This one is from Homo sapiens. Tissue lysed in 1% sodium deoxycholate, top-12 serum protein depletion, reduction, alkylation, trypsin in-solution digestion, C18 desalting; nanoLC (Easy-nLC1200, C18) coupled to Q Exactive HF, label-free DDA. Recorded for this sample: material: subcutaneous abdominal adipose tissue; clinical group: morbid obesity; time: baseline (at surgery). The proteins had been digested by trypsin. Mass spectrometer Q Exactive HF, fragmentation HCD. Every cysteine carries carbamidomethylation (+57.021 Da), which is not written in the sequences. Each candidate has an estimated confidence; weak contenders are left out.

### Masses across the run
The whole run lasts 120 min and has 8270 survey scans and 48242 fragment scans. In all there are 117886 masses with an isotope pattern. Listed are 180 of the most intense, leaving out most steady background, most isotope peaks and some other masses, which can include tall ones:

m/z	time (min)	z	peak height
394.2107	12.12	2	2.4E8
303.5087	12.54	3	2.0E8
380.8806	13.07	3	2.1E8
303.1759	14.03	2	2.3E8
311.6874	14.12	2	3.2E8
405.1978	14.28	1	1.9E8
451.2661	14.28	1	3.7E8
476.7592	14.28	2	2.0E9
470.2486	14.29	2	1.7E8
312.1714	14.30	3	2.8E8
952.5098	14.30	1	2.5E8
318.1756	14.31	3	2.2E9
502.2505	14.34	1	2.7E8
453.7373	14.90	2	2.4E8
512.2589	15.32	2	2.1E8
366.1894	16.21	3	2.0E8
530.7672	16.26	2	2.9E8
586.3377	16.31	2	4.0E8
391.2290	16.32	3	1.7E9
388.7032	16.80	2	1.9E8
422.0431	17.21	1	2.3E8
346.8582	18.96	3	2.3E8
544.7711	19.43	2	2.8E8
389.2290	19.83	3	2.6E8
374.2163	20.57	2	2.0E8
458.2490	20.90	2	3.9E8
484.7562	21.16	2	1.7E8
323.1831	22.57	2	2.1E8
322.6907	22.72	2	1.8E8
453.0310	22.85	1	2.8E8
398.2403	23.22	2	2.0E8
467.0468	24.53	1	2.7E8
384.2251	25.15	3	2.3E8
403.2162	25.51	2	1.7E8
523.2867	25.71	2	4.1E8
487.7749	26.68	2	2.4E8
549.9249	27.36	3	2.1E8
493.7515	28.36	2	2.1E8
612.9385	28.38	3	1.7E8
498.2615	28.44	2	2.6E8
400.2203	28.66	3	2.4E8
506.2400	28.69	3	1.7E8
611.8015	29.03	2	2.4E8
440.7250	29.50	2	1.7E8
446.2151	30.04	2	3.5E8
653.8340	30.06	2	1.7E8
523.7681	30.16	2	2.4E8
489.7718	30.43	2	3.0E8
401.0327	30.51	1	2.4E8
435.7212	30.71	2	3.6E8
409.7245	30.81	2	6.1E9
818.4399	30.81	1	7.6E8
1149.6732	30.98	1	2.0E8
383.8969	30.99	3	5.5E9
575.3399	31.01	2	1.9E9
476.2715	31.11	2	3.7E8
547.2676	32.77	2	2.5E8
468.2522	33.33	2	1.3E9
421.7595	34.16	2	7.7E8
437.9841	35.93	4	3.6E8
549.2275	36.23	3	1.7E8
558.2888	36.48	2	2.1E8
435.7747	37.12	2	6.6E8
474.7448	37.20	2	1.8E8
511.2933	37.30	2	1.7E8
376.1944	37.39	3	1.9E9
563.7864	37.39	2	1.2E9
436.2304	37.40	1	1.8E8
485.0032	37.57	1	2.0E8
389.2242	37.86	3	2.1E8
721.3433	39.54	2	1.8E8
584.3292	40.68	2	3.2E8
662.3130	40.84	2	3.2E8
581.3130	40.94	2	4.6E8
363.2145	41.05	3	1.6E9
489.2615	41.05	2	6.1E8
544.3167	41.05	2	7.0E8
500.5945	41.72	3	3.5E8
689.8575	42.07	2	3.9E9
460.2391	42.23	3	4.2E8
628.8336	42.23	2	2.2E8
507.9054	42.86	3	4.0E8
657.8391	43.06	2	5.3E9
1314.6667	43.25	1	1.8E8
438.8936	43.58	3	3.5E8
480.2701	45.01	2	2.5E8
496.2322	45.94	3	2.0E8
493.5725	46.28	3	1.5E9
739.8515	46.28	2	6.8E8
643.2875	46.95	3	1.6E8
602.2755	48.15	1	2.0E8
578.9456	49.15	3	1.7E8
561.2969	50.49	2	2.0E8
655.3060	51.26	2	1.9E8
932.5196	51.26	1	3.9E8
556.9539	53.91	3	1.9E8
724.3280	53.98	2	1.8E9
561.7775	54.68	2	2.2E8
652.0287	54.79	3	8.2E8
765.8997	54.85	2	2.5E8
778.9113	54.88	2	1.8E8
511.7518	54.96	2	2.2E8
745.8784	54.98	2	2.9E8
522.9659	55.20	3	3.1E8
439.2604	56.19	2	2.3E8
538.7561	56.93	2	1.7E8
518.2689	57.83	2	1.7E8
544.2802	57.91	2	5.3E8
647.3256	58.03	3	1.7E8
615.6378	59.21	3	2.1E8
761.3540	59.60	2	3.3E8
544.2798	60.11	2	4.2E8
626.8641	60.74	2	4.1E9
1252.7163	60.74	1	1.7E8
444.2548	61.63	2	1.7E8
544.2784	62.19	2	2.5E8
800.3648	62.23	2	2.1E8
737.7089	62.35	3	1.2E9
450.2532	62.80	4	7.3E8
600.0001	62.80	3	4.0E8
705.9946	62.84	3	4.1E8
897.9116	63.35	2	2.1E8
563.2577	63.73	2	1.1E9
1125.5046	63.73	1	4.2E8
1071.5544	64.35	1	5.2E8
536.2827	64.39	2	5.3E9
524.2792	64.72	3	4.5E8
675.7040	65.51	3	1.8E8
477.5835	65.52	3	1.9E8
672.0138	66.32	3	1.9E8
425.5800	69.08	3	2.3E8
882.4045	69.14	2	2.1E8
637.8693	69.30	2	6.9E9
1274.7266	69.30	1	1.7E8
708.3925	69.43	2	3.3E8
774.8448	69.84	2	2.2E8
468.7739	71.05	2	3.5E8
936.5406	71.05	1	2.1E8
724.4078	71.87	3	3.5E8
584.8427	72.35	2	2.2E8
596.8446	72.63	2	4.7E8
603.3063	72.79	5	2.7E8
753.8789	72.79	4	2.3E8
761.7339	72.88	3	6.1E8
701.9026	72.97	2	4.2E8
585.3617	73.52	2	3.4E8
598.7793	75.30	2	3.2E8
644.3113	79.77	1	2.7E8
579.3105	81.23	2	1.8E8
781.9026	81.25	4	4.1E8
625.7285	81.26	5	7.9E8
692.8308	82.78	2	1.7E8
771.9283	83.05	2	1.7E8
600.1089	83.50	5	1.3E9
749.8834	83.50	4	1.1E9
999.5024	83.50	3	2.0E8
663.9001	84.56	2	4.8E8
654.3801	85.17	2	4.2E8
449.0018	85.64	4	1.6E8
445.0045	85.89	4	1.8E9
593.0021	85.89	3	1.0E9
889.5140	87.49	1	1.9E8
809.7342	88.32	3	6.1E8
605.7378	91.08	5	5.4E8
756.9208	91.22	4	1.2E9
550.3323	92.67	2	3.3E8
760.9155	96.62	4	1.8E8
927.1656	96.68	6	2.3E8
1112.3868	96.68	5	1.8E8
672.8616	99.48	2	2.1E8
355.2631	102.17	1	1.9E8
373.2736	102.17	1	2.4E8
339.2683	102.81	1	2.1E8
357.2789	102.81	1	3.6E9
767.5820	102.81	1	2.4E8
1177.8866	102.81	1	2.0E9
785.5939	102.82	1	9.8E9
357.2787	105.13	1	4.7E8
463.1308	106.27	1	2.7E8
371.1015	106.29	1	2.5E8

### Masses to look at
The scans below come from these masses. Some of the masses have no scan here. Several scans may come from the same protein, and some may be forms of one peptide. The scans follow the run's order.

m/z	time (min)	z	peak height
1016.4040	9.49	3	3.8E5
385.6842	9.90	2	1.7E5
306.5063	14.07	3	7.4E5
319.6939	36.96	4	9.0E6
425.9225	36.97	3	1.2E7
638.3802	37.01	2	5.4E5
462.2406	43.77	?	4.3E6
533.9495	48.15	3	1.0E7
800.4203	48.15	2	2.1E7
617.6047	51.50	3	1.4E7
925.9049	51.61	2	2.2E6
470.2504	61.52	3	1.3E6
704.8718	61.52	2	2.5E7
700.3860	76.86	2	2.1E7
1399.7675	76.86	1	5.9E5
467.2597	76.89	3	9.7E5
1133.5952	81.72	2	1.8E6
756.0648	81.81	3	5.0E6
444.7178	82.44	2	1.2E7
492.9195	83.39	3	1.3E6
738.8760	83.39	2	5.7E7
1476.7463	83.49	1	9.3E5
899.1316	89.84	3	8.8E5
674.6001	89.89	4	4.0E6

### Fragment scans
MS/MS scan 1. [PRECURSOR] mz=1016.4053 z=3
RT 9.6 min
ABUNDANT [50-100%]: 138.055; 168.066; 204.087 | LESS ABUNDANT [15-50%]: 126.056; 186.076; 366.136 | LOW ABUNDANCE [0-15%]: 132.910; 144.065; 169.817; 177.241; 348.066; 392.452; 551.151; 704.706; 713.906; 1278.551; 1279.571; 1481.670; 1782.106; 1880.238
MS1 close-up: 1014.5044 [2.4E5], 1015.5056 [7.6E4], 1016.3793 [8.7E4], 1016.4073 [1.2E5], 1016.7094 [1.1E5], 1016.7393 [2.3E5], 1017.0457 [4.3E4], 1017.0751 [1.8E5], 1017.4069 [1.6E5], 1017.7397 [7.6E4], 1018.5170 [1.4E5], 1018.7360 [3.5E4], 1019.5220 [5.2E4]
Proposed sequence: none found

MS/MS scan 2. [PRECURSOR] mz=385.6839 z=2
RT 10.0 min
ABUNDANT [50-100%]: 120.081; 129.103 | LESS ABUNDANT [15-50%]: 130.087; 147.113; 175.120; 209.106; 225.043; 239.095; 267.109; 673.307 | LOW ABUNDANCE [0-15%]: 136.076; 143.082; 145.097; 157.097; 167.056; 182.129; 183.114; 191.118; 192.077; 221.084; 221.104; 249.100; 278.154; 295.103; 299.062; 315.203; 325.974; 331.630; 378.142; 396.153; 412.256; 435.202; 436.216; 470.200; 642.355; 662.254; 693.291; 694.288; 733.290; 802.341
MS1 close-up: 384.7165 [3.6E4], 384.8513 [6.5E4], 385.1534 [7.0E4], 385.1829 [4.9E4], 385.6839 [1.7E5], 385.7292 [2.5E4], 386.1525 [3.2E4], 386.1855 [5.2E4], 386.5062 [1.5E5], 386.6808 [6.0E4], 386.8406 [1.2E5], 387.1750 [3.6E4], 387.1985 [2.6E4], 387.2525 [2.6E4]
Proposed sequence: PSGNHMK (95%)
From: Cell surface glycoprotein MUC18 (MCAM, P43121)
Explained peaks: 147.11 is y1, 278.15 is y2, 673.31 is y6, 129.10 is y1-18, 130.09 is y1-17, 157.10 is a2

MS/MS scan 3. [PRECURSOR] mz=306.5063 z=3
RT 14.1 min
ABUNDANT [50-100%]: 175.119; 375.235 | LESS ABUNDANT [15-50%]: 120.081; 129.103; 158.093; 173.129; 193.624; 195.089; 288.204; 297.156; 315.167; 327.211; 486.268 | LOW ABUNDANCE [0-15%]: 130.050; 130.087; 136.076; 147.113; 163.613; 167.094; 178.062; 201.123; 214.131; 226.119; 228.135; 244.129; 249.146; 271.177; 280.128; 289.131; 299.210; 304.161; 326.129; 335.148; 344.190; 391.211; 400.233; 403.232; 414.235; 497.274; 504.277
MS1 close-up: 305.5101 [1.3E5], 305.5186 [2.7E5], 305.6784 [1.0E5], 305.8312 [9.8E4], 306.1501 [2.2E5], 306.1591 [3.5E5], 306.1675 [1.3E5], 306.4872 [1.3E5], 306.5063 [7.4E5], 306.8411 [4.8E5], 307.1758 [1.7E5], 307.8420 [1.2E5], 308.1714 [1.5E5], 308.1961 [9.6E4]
Proposed sequence: DKAVESLR (99%)
From: Serine/threonine-protein phosphatase 2A 65 kDa regulatory subunit A alpha isoform (PPP2R1A, P30153) (or a close relative)
Explained peaks: 175.12 is y1, 288.20 is y2, 375.24 is y3, 504.28 is y4, 244.13 is b2, 315.17 is b3, 414.24 is b4, 158.09 is y1-17, 271.18 is y2-17, 486.27 is y4-18, 226.12 is b2-18, 297.16 is b3-18, 173.13 is int SL-28, 201.12 is int SL, 299.21 is int KAV

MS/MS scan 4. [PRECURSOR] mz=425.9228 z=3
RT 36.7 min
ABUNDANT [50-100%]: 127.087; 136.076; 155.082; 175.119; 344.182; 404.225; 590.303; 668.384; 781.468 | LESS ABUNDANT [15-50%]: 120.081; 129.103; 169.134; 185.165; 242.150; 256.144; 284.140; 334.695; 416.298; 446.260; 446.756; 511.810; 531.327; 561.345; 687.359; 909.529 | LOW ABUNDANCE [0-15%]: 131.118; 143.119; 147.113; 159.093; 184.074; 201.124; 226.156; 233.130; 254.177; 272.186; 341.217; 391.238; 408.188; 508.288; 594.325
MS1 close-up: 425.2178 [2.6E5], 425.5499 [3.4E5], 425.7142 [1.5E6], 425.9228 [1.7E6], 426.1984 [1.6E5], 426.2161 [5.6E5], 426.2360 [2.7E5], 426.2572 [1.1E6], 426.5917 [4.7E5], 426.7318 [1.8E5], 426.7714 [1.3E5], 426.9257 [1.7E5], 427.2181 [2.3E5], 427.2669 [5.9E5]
Proposed sequence: GPVLQLHDLKR (99%)
From: Cell surface glycoprotein MUC18 (MCAM, P43121)
Explained peaks: 175.12 is y1, 416.30 is y3, 531.33 is y4, 668.38 is y5, 334.70 is y5^2+, 781.47 is y6, 391.24 is y6^2+, 909.53 is y7, 511.81 is y8^2+, 561.35 is y9^2+, 155.08 is b2, 446.26 is y7-18^2+, 446.76 is y7-17^2+, 127.09 is a2, 226.16 is a3, 242.15 is int LQ, 341.22 is int VLQ

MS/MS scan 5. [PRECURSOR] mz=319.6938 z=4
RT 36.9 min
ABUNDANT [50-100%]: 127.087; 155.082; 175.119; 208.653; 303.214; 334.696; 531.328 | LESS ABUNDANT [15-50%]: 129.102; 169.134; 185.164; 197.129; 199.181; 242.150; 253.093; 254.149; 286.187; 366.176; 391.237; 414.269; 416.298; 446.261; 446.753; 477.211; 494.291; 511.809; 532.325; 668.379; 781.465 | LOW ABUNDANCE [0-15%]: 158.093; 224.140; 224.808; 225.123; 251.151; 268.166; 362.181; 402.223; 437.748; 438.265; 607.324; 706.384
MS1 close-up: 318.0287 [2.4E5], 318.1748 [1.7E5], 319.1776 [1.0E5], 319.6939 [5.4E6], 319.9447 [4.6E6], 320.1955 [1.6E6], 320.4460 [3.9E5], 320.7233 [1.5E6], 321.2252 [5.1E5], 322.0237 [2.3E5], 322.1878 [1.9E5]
Same neutral mass as scan 4, in a different charge state and at about the same time. The peaks in common include that scan's y1, y3, y4, y5, y5^2+, y6, y6^2+ and y8^2+.
Proposed sequence: GPVLQLHDLKR (99%)
From: Cell surface glycoprotein MUC18 (MCAM, P43121)
Explained peaks: 175.12 is y1, 303.21 is y2, 416.30 is y3, 208.65 is y3^2+, 531.33 is y4, 668.38 is y5, 334.70 is y5^2+, 781.47 is y6, 391.24 is y6^2+, 511.81 is y8^2+, 155.08 is b2, 254.15 is b3, 158.09 is y1-17, 286.19 is y2-17, 446.26 is y7-18^2+, 446.75 is y7-17^2+, 127.09 is a2, 169.13 is int PV-28, 197.13 is int PV, 242.15 is int LQ, 251.15 is int LH, 253.09 is int HD, 366.18 is int LHD

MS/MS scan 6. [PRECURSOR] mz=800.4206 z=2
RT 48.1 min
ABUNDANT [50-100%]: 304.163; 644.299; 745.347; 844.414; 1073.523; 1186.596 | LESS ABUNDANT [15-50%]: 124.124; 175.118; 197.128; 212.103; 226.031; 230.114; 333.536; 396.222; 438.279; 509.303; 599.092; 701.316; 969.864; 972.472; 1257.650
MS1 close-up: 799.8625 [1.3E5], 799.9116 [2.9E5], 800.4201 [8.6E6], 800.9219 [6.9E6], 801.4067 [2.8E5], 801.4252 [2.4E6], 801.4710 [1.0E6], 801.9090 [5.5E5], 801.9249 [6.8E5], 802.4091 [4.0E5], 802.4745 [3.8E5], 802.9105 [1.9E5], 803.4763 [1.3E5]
Proposed sequence: GATLALTQVTPQDER (99%)
From: Cell surface glycoprotein MUC18 (MCAM, P43121)
Explained peaks: 175.12 is y1, 304.16 is y2, 644.30 is y5, 745.35 is y6, 844.41 is y7, 972.47 is y8, 1073.52 is y9, 1186.60 is y10, 1257.65 is y11, 230.11 is b3, 212.10 is b3-18, 396.22 is b5-18, 509.30 is b6-18

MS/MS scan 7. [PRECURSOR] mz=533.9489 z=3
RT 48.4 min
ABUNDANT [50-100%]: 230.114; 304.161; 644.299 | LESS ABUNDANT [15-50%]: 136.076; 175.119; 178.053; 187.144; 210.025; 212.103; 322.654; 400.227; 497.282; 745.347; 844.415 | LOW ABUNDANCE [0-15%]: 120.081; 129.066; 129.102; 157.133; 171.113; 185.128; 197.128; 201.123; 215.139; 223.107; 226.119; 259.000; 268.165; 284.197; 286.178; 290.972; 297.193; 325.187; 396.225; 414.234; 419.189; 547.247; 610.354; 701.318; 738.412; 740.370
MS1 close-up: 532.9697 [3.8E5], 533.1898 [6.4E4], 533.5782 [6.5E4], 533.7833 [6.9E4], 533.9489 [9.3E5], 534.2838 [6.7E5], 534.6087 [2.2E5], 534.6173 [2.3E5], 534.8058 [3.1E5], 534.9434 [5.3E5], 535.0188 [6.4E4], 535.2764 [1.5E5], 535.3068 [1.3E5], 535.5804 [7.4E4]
Same neutral mass as scan 6, at another charge and at about the same time. Recurring here: scan 6's b3, y1, y2, y5, y6 and y7.
Proposed sequence: GATLALTQVTPQDER (99%)
From: Cell surface glycoprotein MUC18 (MCAM, P43121)
Explained peaks: 175.12 is y1, 304.16 is y2, 419.19 is y3, 547.25 is y4, 644.30 is y5, 322.65 is y5^2+, 745.35 is y6, 844.42 is y7, 129.07 is b2, 230.11 is b3, 414.23 is b5, 212.10 is b3-18, 325.19 is b4-18, 396.23 is b5-18, 610.35 is b7-18, 738.41 is b8-18, 157.13 is int LA-28, 185.13 is int LA, 187.14 is int TL-28, 197.13 is int TL-18, 201.12 is int VT, 215.14 is int TL, 226.12 is int PQ, 268.17 is int ATL-18, 286.18 is int ATL

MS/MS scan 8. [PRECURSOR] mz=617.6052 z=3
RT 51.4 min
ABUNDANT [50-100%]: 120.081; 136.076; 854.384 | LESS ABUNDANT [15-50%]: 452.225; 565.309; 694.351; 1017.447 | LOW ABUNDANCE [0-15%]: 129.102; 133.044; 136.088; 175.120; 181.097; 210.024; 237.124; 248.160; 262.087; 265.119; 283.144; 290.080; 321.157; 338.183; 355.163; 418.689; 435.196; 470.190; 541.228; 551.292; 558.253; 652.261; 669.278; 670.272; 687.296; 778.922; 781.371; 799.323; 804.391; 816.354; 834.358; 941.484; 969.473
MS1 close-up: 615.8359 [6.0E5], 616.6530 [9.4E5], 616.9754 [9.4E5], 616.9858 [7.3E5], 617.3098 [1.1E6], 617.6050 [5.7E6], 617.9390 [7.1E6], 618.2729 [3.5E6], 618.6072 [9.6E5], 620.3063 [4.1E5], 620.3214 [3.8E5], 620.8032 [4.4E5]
Proposed sequence: EDKDAQFYCELNYR (99%)
From: Cell surface glycoprotein MUC18 (MCAM, P43121)
Explained peaks: 175.12 is y1, 338.18 is y2, 452.23 is y3, 565.31 is y4, 694.35 is y5, 854.38 is y6, 1017.45 is y7, 687.30 is b6, 834.36 is b7, 321.16 is y2-17, 435.20 is y3-17, 418.69 is y6-18^2+, 355.16 is b3-18, 470.19 is b4-18, 541.23 is b5-18, 669.28 is b6-18, 670.27 is b6-17, 816.35 is b7-18, 262.09 is int CE-28, 290.08 is int CE, 120.08 is imm. F, 133.04 is imm. C(cam), 136.08 is imm. Y

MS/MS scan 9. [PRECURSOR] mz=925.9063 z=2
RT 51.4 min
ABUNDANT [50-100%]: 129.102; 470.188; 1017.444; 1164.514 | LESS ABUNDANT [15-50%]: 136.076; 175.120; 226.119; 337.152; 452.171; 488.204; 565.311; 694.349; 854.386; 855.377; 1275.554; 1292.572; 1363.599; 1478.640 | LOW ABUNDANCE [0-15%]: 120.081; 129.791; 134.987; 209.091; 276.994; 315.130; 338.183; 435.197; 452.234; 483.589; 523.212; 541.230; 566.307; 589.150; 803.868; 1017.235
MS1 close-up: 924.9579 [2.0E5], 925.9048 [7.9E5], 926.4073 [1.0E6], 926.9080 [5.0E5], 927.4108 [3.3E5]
The same neutral mass as scan 8, in a different charge state and at about the same time. The peaks in common include that scan's y1, y2, y3, y4, y5, y6 and y7.
Proposed sequence: EDKDAQFYCELNYR (99%)
From: Cell surface glycoprotein MUC18 (MCAM, P43121)
Explained peaks: 175.12 is y1, 338.18 is y2, 452.23 is y3, 565.31 is y4, 694.35 is y5, 854.39 is y6, 1017.44 is y7, 1164.51 is y8, 1292.57 is y9, 1363.60 is y10, 1478.64 is y11, 803.87 is y12^2+, 488.20 is b4, 435.20 is y3-17, 1275.55 is y9-17, 470.19 is b4-18, 541.23 is b5-18, 315.13 is int DAQ, 120.08 is imm. F, 136.08 is imm. Y

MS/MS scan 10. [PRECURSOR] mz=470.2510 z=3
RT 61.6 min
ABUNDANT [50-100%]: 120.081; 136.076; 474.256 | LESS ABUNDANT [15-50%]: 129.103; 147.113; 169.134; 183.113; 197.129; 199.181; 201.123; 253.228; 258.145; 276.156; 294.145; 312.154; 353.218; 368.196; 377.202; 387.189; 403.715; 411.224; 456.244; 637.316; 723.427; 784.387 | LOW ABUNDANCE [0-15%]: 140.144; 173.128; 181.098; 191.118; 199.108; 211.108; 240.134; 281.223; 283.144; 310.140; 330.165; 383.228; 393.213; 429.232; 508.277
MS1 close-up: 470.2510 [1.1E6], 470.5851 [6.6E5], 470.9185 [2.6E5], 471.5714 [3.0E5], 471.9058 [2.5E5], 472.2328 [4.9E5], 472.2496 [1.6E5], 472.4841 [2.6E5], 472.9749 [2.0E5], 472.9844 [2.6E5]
Proposed sequence: EVTVPVFYPTEK (99%)
From: Cell surface glycoprotein MUC18 (MCAM, P43121)
Explained peaks: 147.11 is y1, 276.16 is y2, 377.20 is y3, 474.26 is y4, 637.32 is y5, 784.39 is y6, 330.17 is b3, 429.23 is b4, 129.10 is y1-18, 258.15 is y2-18, 456.24 is y4-18, 211.11 is b2-18, 312.15 is b3-18, 411.22 is b4-18, 508.28 is b5-18, 201.12 is a2, 169.13 is int VP-28, 181.10 is int PT-18, 197.13 is int VP, 199.11 is int PT, 120.08 is imm. F, 136.08 is imm. Y

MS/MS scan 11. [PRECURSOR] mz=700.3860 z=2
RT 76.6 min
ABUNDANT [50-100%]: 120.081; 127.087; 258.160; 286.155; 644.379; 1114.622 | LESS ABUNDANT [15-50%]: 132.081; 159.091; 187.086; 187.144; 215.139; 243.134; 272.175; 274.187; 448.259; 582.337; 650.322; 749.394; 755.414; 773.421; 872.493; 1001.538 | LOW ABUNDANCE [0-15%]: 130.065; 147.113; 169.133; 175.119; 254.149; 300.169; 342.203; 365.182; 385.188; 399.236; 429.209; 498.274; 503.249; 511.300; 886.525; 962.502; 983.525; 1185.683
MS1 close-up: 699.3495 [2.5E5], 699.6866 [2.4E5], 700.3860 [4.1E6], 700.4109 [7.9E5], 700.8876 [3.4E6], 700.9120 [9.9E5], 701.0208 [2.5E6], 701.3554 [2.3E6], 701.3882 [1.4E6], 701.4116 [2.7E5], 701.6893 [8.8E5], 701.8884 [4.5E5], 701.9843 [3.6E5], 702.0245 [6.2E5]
Proposed sequence: VWLEVEPVGMLK (99%)
From: Cell surface glycoprotein MUC18 (MCAM, P43121)
Explained peaks: 147.11 is y1, 448.26 is y4, 644.38 is y6, 773.42 is y7, 872.49 is y8, 1001.54 is y9, 1114.62 is y10, 286.16 is b2, 399.24 is b3, 755.41 is y7-18, 983.53 is y9-18, 258.16 is a2, 215.14 is int LE-28, 243.13 is int LE, 254.15 is int PVG, 272.18 is int WL-28, 300.17 is int WL, 342.20 is int LEV, 385.19 is int PVGM, 498.27 is int PVGML, 159.09 is imm. W

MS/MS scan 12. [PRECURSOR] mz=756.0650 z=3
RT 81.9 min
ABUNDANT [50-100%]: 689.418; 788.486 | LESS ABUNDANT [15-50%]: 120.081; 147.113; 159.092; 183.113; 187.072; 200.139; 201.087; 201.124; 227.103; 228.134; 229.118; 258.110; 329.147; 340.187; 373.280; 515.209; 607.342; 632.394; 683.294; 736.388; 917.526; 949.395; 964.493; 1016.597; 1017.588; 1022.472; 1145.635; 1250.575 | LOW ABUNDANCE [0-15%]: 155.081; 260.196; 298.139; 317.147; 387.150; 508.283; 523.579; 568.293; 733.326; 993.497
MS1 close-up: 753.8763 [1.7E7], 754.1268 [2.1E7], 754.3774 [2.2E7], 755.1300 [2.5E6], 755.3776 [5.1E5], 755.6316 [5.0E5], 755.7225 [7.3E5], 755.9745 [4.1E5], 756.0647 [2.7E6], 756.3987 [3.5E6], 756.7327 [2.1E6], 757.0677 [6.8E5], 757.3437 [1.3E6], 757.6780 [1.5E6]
Proposed sequence: GEAEQPAPELVEVEVGSTALLK (99%)
From: Cell surface glycoprotein MUC18 (MCAM, P43121)
Explained peaks: 147.11 is y1, 260.20 is y2, 373.28 is y3, 632.39 is y6, 689.42 is y7, 788.49 is y8, 917.53 is y9, 1016.60 is y10, 1145.64 is y11, 187.07 is b2, 258.11 is b3, 387.15 is b4, 515.21 is b5, 683.29 is b7, 1022.47 is b10, 1250.58 is b12, 201.09 is int EA, 201.12 is int VE-28, 227.10 is int PE, 229.12 is int VE, 298.14 is int APE, 317.15 is int GSTA, 329.15 is int AEQ, 340.19 is int PEL, 568.29 is int PELVE, 607.34 is int PAPELV

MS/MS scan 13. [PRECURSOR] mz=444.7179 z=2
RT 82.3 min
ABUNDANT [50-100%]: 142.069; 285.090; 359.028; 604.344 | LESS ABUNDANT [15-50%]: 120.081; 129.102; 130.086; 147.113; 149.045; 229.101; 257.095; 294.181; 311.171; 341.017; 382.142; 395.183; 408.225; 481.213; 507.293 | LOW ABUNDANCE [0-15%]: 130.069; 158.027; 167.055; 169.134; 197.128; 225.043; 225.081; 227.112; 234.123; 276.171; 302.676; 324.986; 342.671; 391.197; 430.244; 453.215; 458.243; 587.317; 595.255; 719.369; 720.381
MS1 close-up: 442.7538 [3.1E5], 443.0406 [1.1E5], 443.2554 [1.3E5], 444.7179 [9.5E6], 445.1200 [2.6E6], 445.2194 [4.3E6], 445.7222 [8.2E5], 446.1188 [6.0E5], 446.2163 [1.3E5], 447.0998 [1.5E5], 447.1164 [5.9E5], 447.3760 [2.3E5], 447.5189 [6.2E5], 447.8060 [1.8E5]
Proposed sequence: SFVM[Oxidation]NFK (70%); SFM[Oxidation]VNFK (20%)
The order of two neighbouring residues is in doubt.
From: Discoidin, CUB and LCCL domain-containing protein 1 (DCBLD1, Q8N8Z6), if the peptide is right
Explained peaks under the best match: 147.11 is y1, 294.18 is y2, 408.23 is y3, 481.21 is b4, 595.26 is b5, 129.10 is y1-18, 130.09 is y1-17, 276.17 is y2-18, 391.20 is y3-17, 453.22 is a4, 120.08 is imm. F

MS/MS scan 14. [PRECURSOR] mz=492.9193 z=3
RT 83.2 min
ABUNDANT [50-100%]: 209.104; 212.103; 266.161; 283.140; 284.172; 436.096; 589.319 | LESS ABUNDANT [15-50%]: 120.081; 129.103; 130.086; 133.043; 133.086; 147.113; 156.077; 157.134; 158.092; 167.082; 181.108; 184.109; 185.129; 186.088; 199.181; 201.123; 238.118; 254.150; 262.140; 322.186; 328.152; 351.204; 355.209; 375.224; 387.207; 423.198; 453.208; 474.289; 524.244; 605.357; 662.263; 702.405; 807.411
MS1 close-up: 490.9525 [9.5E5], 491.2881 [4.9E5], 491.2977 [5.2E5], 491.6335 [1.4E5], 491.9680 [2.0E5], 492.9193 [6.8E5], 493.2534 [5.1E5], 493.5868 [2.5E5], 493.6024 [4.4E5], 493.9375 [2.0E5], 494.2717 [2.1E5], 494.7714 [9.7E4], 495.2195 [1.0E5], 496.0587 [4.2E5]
Proposed sequence: LICCDILDVLDK (99%)
From: 14-3-3 protein epsilon (YWHAE, P62258)
Explained peaks: 147.11 is y1, 262.14 is y2, 375.22 is y3, 474.29 is y4, 589.32 is y5, 702.41 is y6, 387.21 is b3, 662.26 is b5, 129.10 is y1-18, 130.09 is y1-17, 199.18 is a2, 436.10 is int CCD, 133.04 is imm. C(cam)

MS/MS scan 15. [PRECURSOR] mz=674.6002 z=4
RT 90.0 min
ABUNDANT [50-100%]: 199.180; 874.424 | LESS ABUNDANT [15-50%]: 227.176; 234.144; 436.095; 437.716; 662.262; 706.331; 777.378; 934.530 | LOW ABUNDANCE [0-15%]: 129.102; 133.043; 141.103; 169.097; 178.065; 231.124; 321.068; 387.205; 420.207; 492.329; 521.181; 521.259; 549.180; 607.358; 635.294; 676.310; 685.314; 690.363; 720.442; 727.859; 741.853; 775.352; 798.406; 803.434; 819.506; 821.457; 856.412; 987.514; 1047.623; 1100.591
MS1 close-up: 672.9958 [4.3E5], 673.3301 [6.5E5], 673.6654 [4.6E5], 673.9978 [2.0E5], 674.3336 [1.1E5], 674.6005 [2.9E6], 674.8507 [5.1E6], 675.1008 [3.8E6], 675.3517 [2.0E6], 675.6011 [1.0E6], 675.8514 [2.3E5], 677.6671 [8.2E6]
Proposed sequence: LICCDILDVLDKHLIPAANTGESK (99%)
From: 14-3-3 protein epsilon (YWHAE, P62258)
Explained peaks: 234.14 is y2, 420.21 is y4, 521.26 is y5, 635.29 is y6, 706.33 is y7, 777.38 is y8, 874.42 is y9, 437.72 is y9^2+, 987.51 is y10, 1100.59 is y11, 227.18 is b2, 387.21 is b3, 662.26 is b5, 775.35 is b6, 798.41 is b13^2+, 129.10 is y1-18, 856.41 is y9-18, 199.18 is a2, 141.10 is int PA-28, 169.10 is int PA, 321.07 is int CC, 436.10 is int CCD, 492.33 is int KHLI, 549.18 is int ICCD, 133.04 is imm. C(cam)

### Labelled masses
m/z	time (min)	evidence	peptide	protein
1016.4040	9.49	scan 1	unknown	-
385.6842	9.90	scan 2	PSGNHMK	MCAM
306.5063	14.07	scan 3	DKAVESLR	PPP2R1A (or a close relative)
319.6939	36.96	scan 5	GPVLQLHDLKR	MCAM
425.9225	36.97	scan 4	GPVLQLHDLKR	MCAM
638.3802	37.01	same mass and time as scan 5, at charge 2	GPVLQLHDLKR	MCAM
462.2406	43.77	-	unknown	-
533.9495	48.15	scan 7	GATLALTQVTPQDER	MCAM
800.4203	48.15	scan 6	GATLALTQVTPQDER	MCAM
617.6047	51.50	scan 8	EDKDAQFYCELNYR	MCAM
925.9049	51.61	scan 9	EDKDAQFYCELNYR	MCAM
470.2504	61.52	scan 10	EVTVPVFYPTEK	MCAM
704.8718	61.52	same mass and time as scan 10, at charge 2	EVTVPVFYPTEK	MCAM
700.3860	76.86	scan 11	VWLEVEPVGMLK	MCAM
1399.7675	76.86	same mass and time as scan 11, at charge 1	VWLEVEPVGMLK	MCAM
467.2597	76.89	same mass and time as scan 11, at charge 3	VWLEVEPVGMLK	MCAM
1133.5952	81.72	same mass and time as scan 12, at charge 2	GEAEQPAPELVEVEVGSTALLK	MCAM
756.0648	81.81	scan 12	GEAEQPAPELVEVEVGSTALLK	MCAM
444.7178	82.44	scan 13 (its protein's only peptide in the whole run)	SFVM[Oxidation]NFK (uncertain)	DCBLD1, if the peptide is right (rests on one peptide)
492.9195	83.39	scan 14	LICCDILDVLDK	YWHAE
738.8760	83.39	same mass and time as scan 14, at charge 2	LICCDILDVLDK	YWHAE
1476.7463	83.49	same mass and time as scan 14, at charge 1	LICCDILDVLDK	YWHAE
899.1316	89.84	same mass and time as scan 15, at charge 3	LICCDILDVLDKHLIPAANTGESK	YWHAE
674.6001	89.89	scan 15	LICCDILDVLDKHLIPAANTGESK	YWHAE

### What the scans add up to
- Scans 2, 4, 5, 6, 7, 8, 9, 10, 11 and 12: 7 peptides of Cell surface glycoprotein MUC18 (MCAM, P43121). These scans cover residues 26-47, 98-112, 215-228, 230-236, 240-263 and 389-399 of its 646 residues.
- Scans 14 and 15: 2 peptides of 14-3-3 protein epsilon (YWHAE, P62258). These scans cover residues 95-118 of its 255 residues.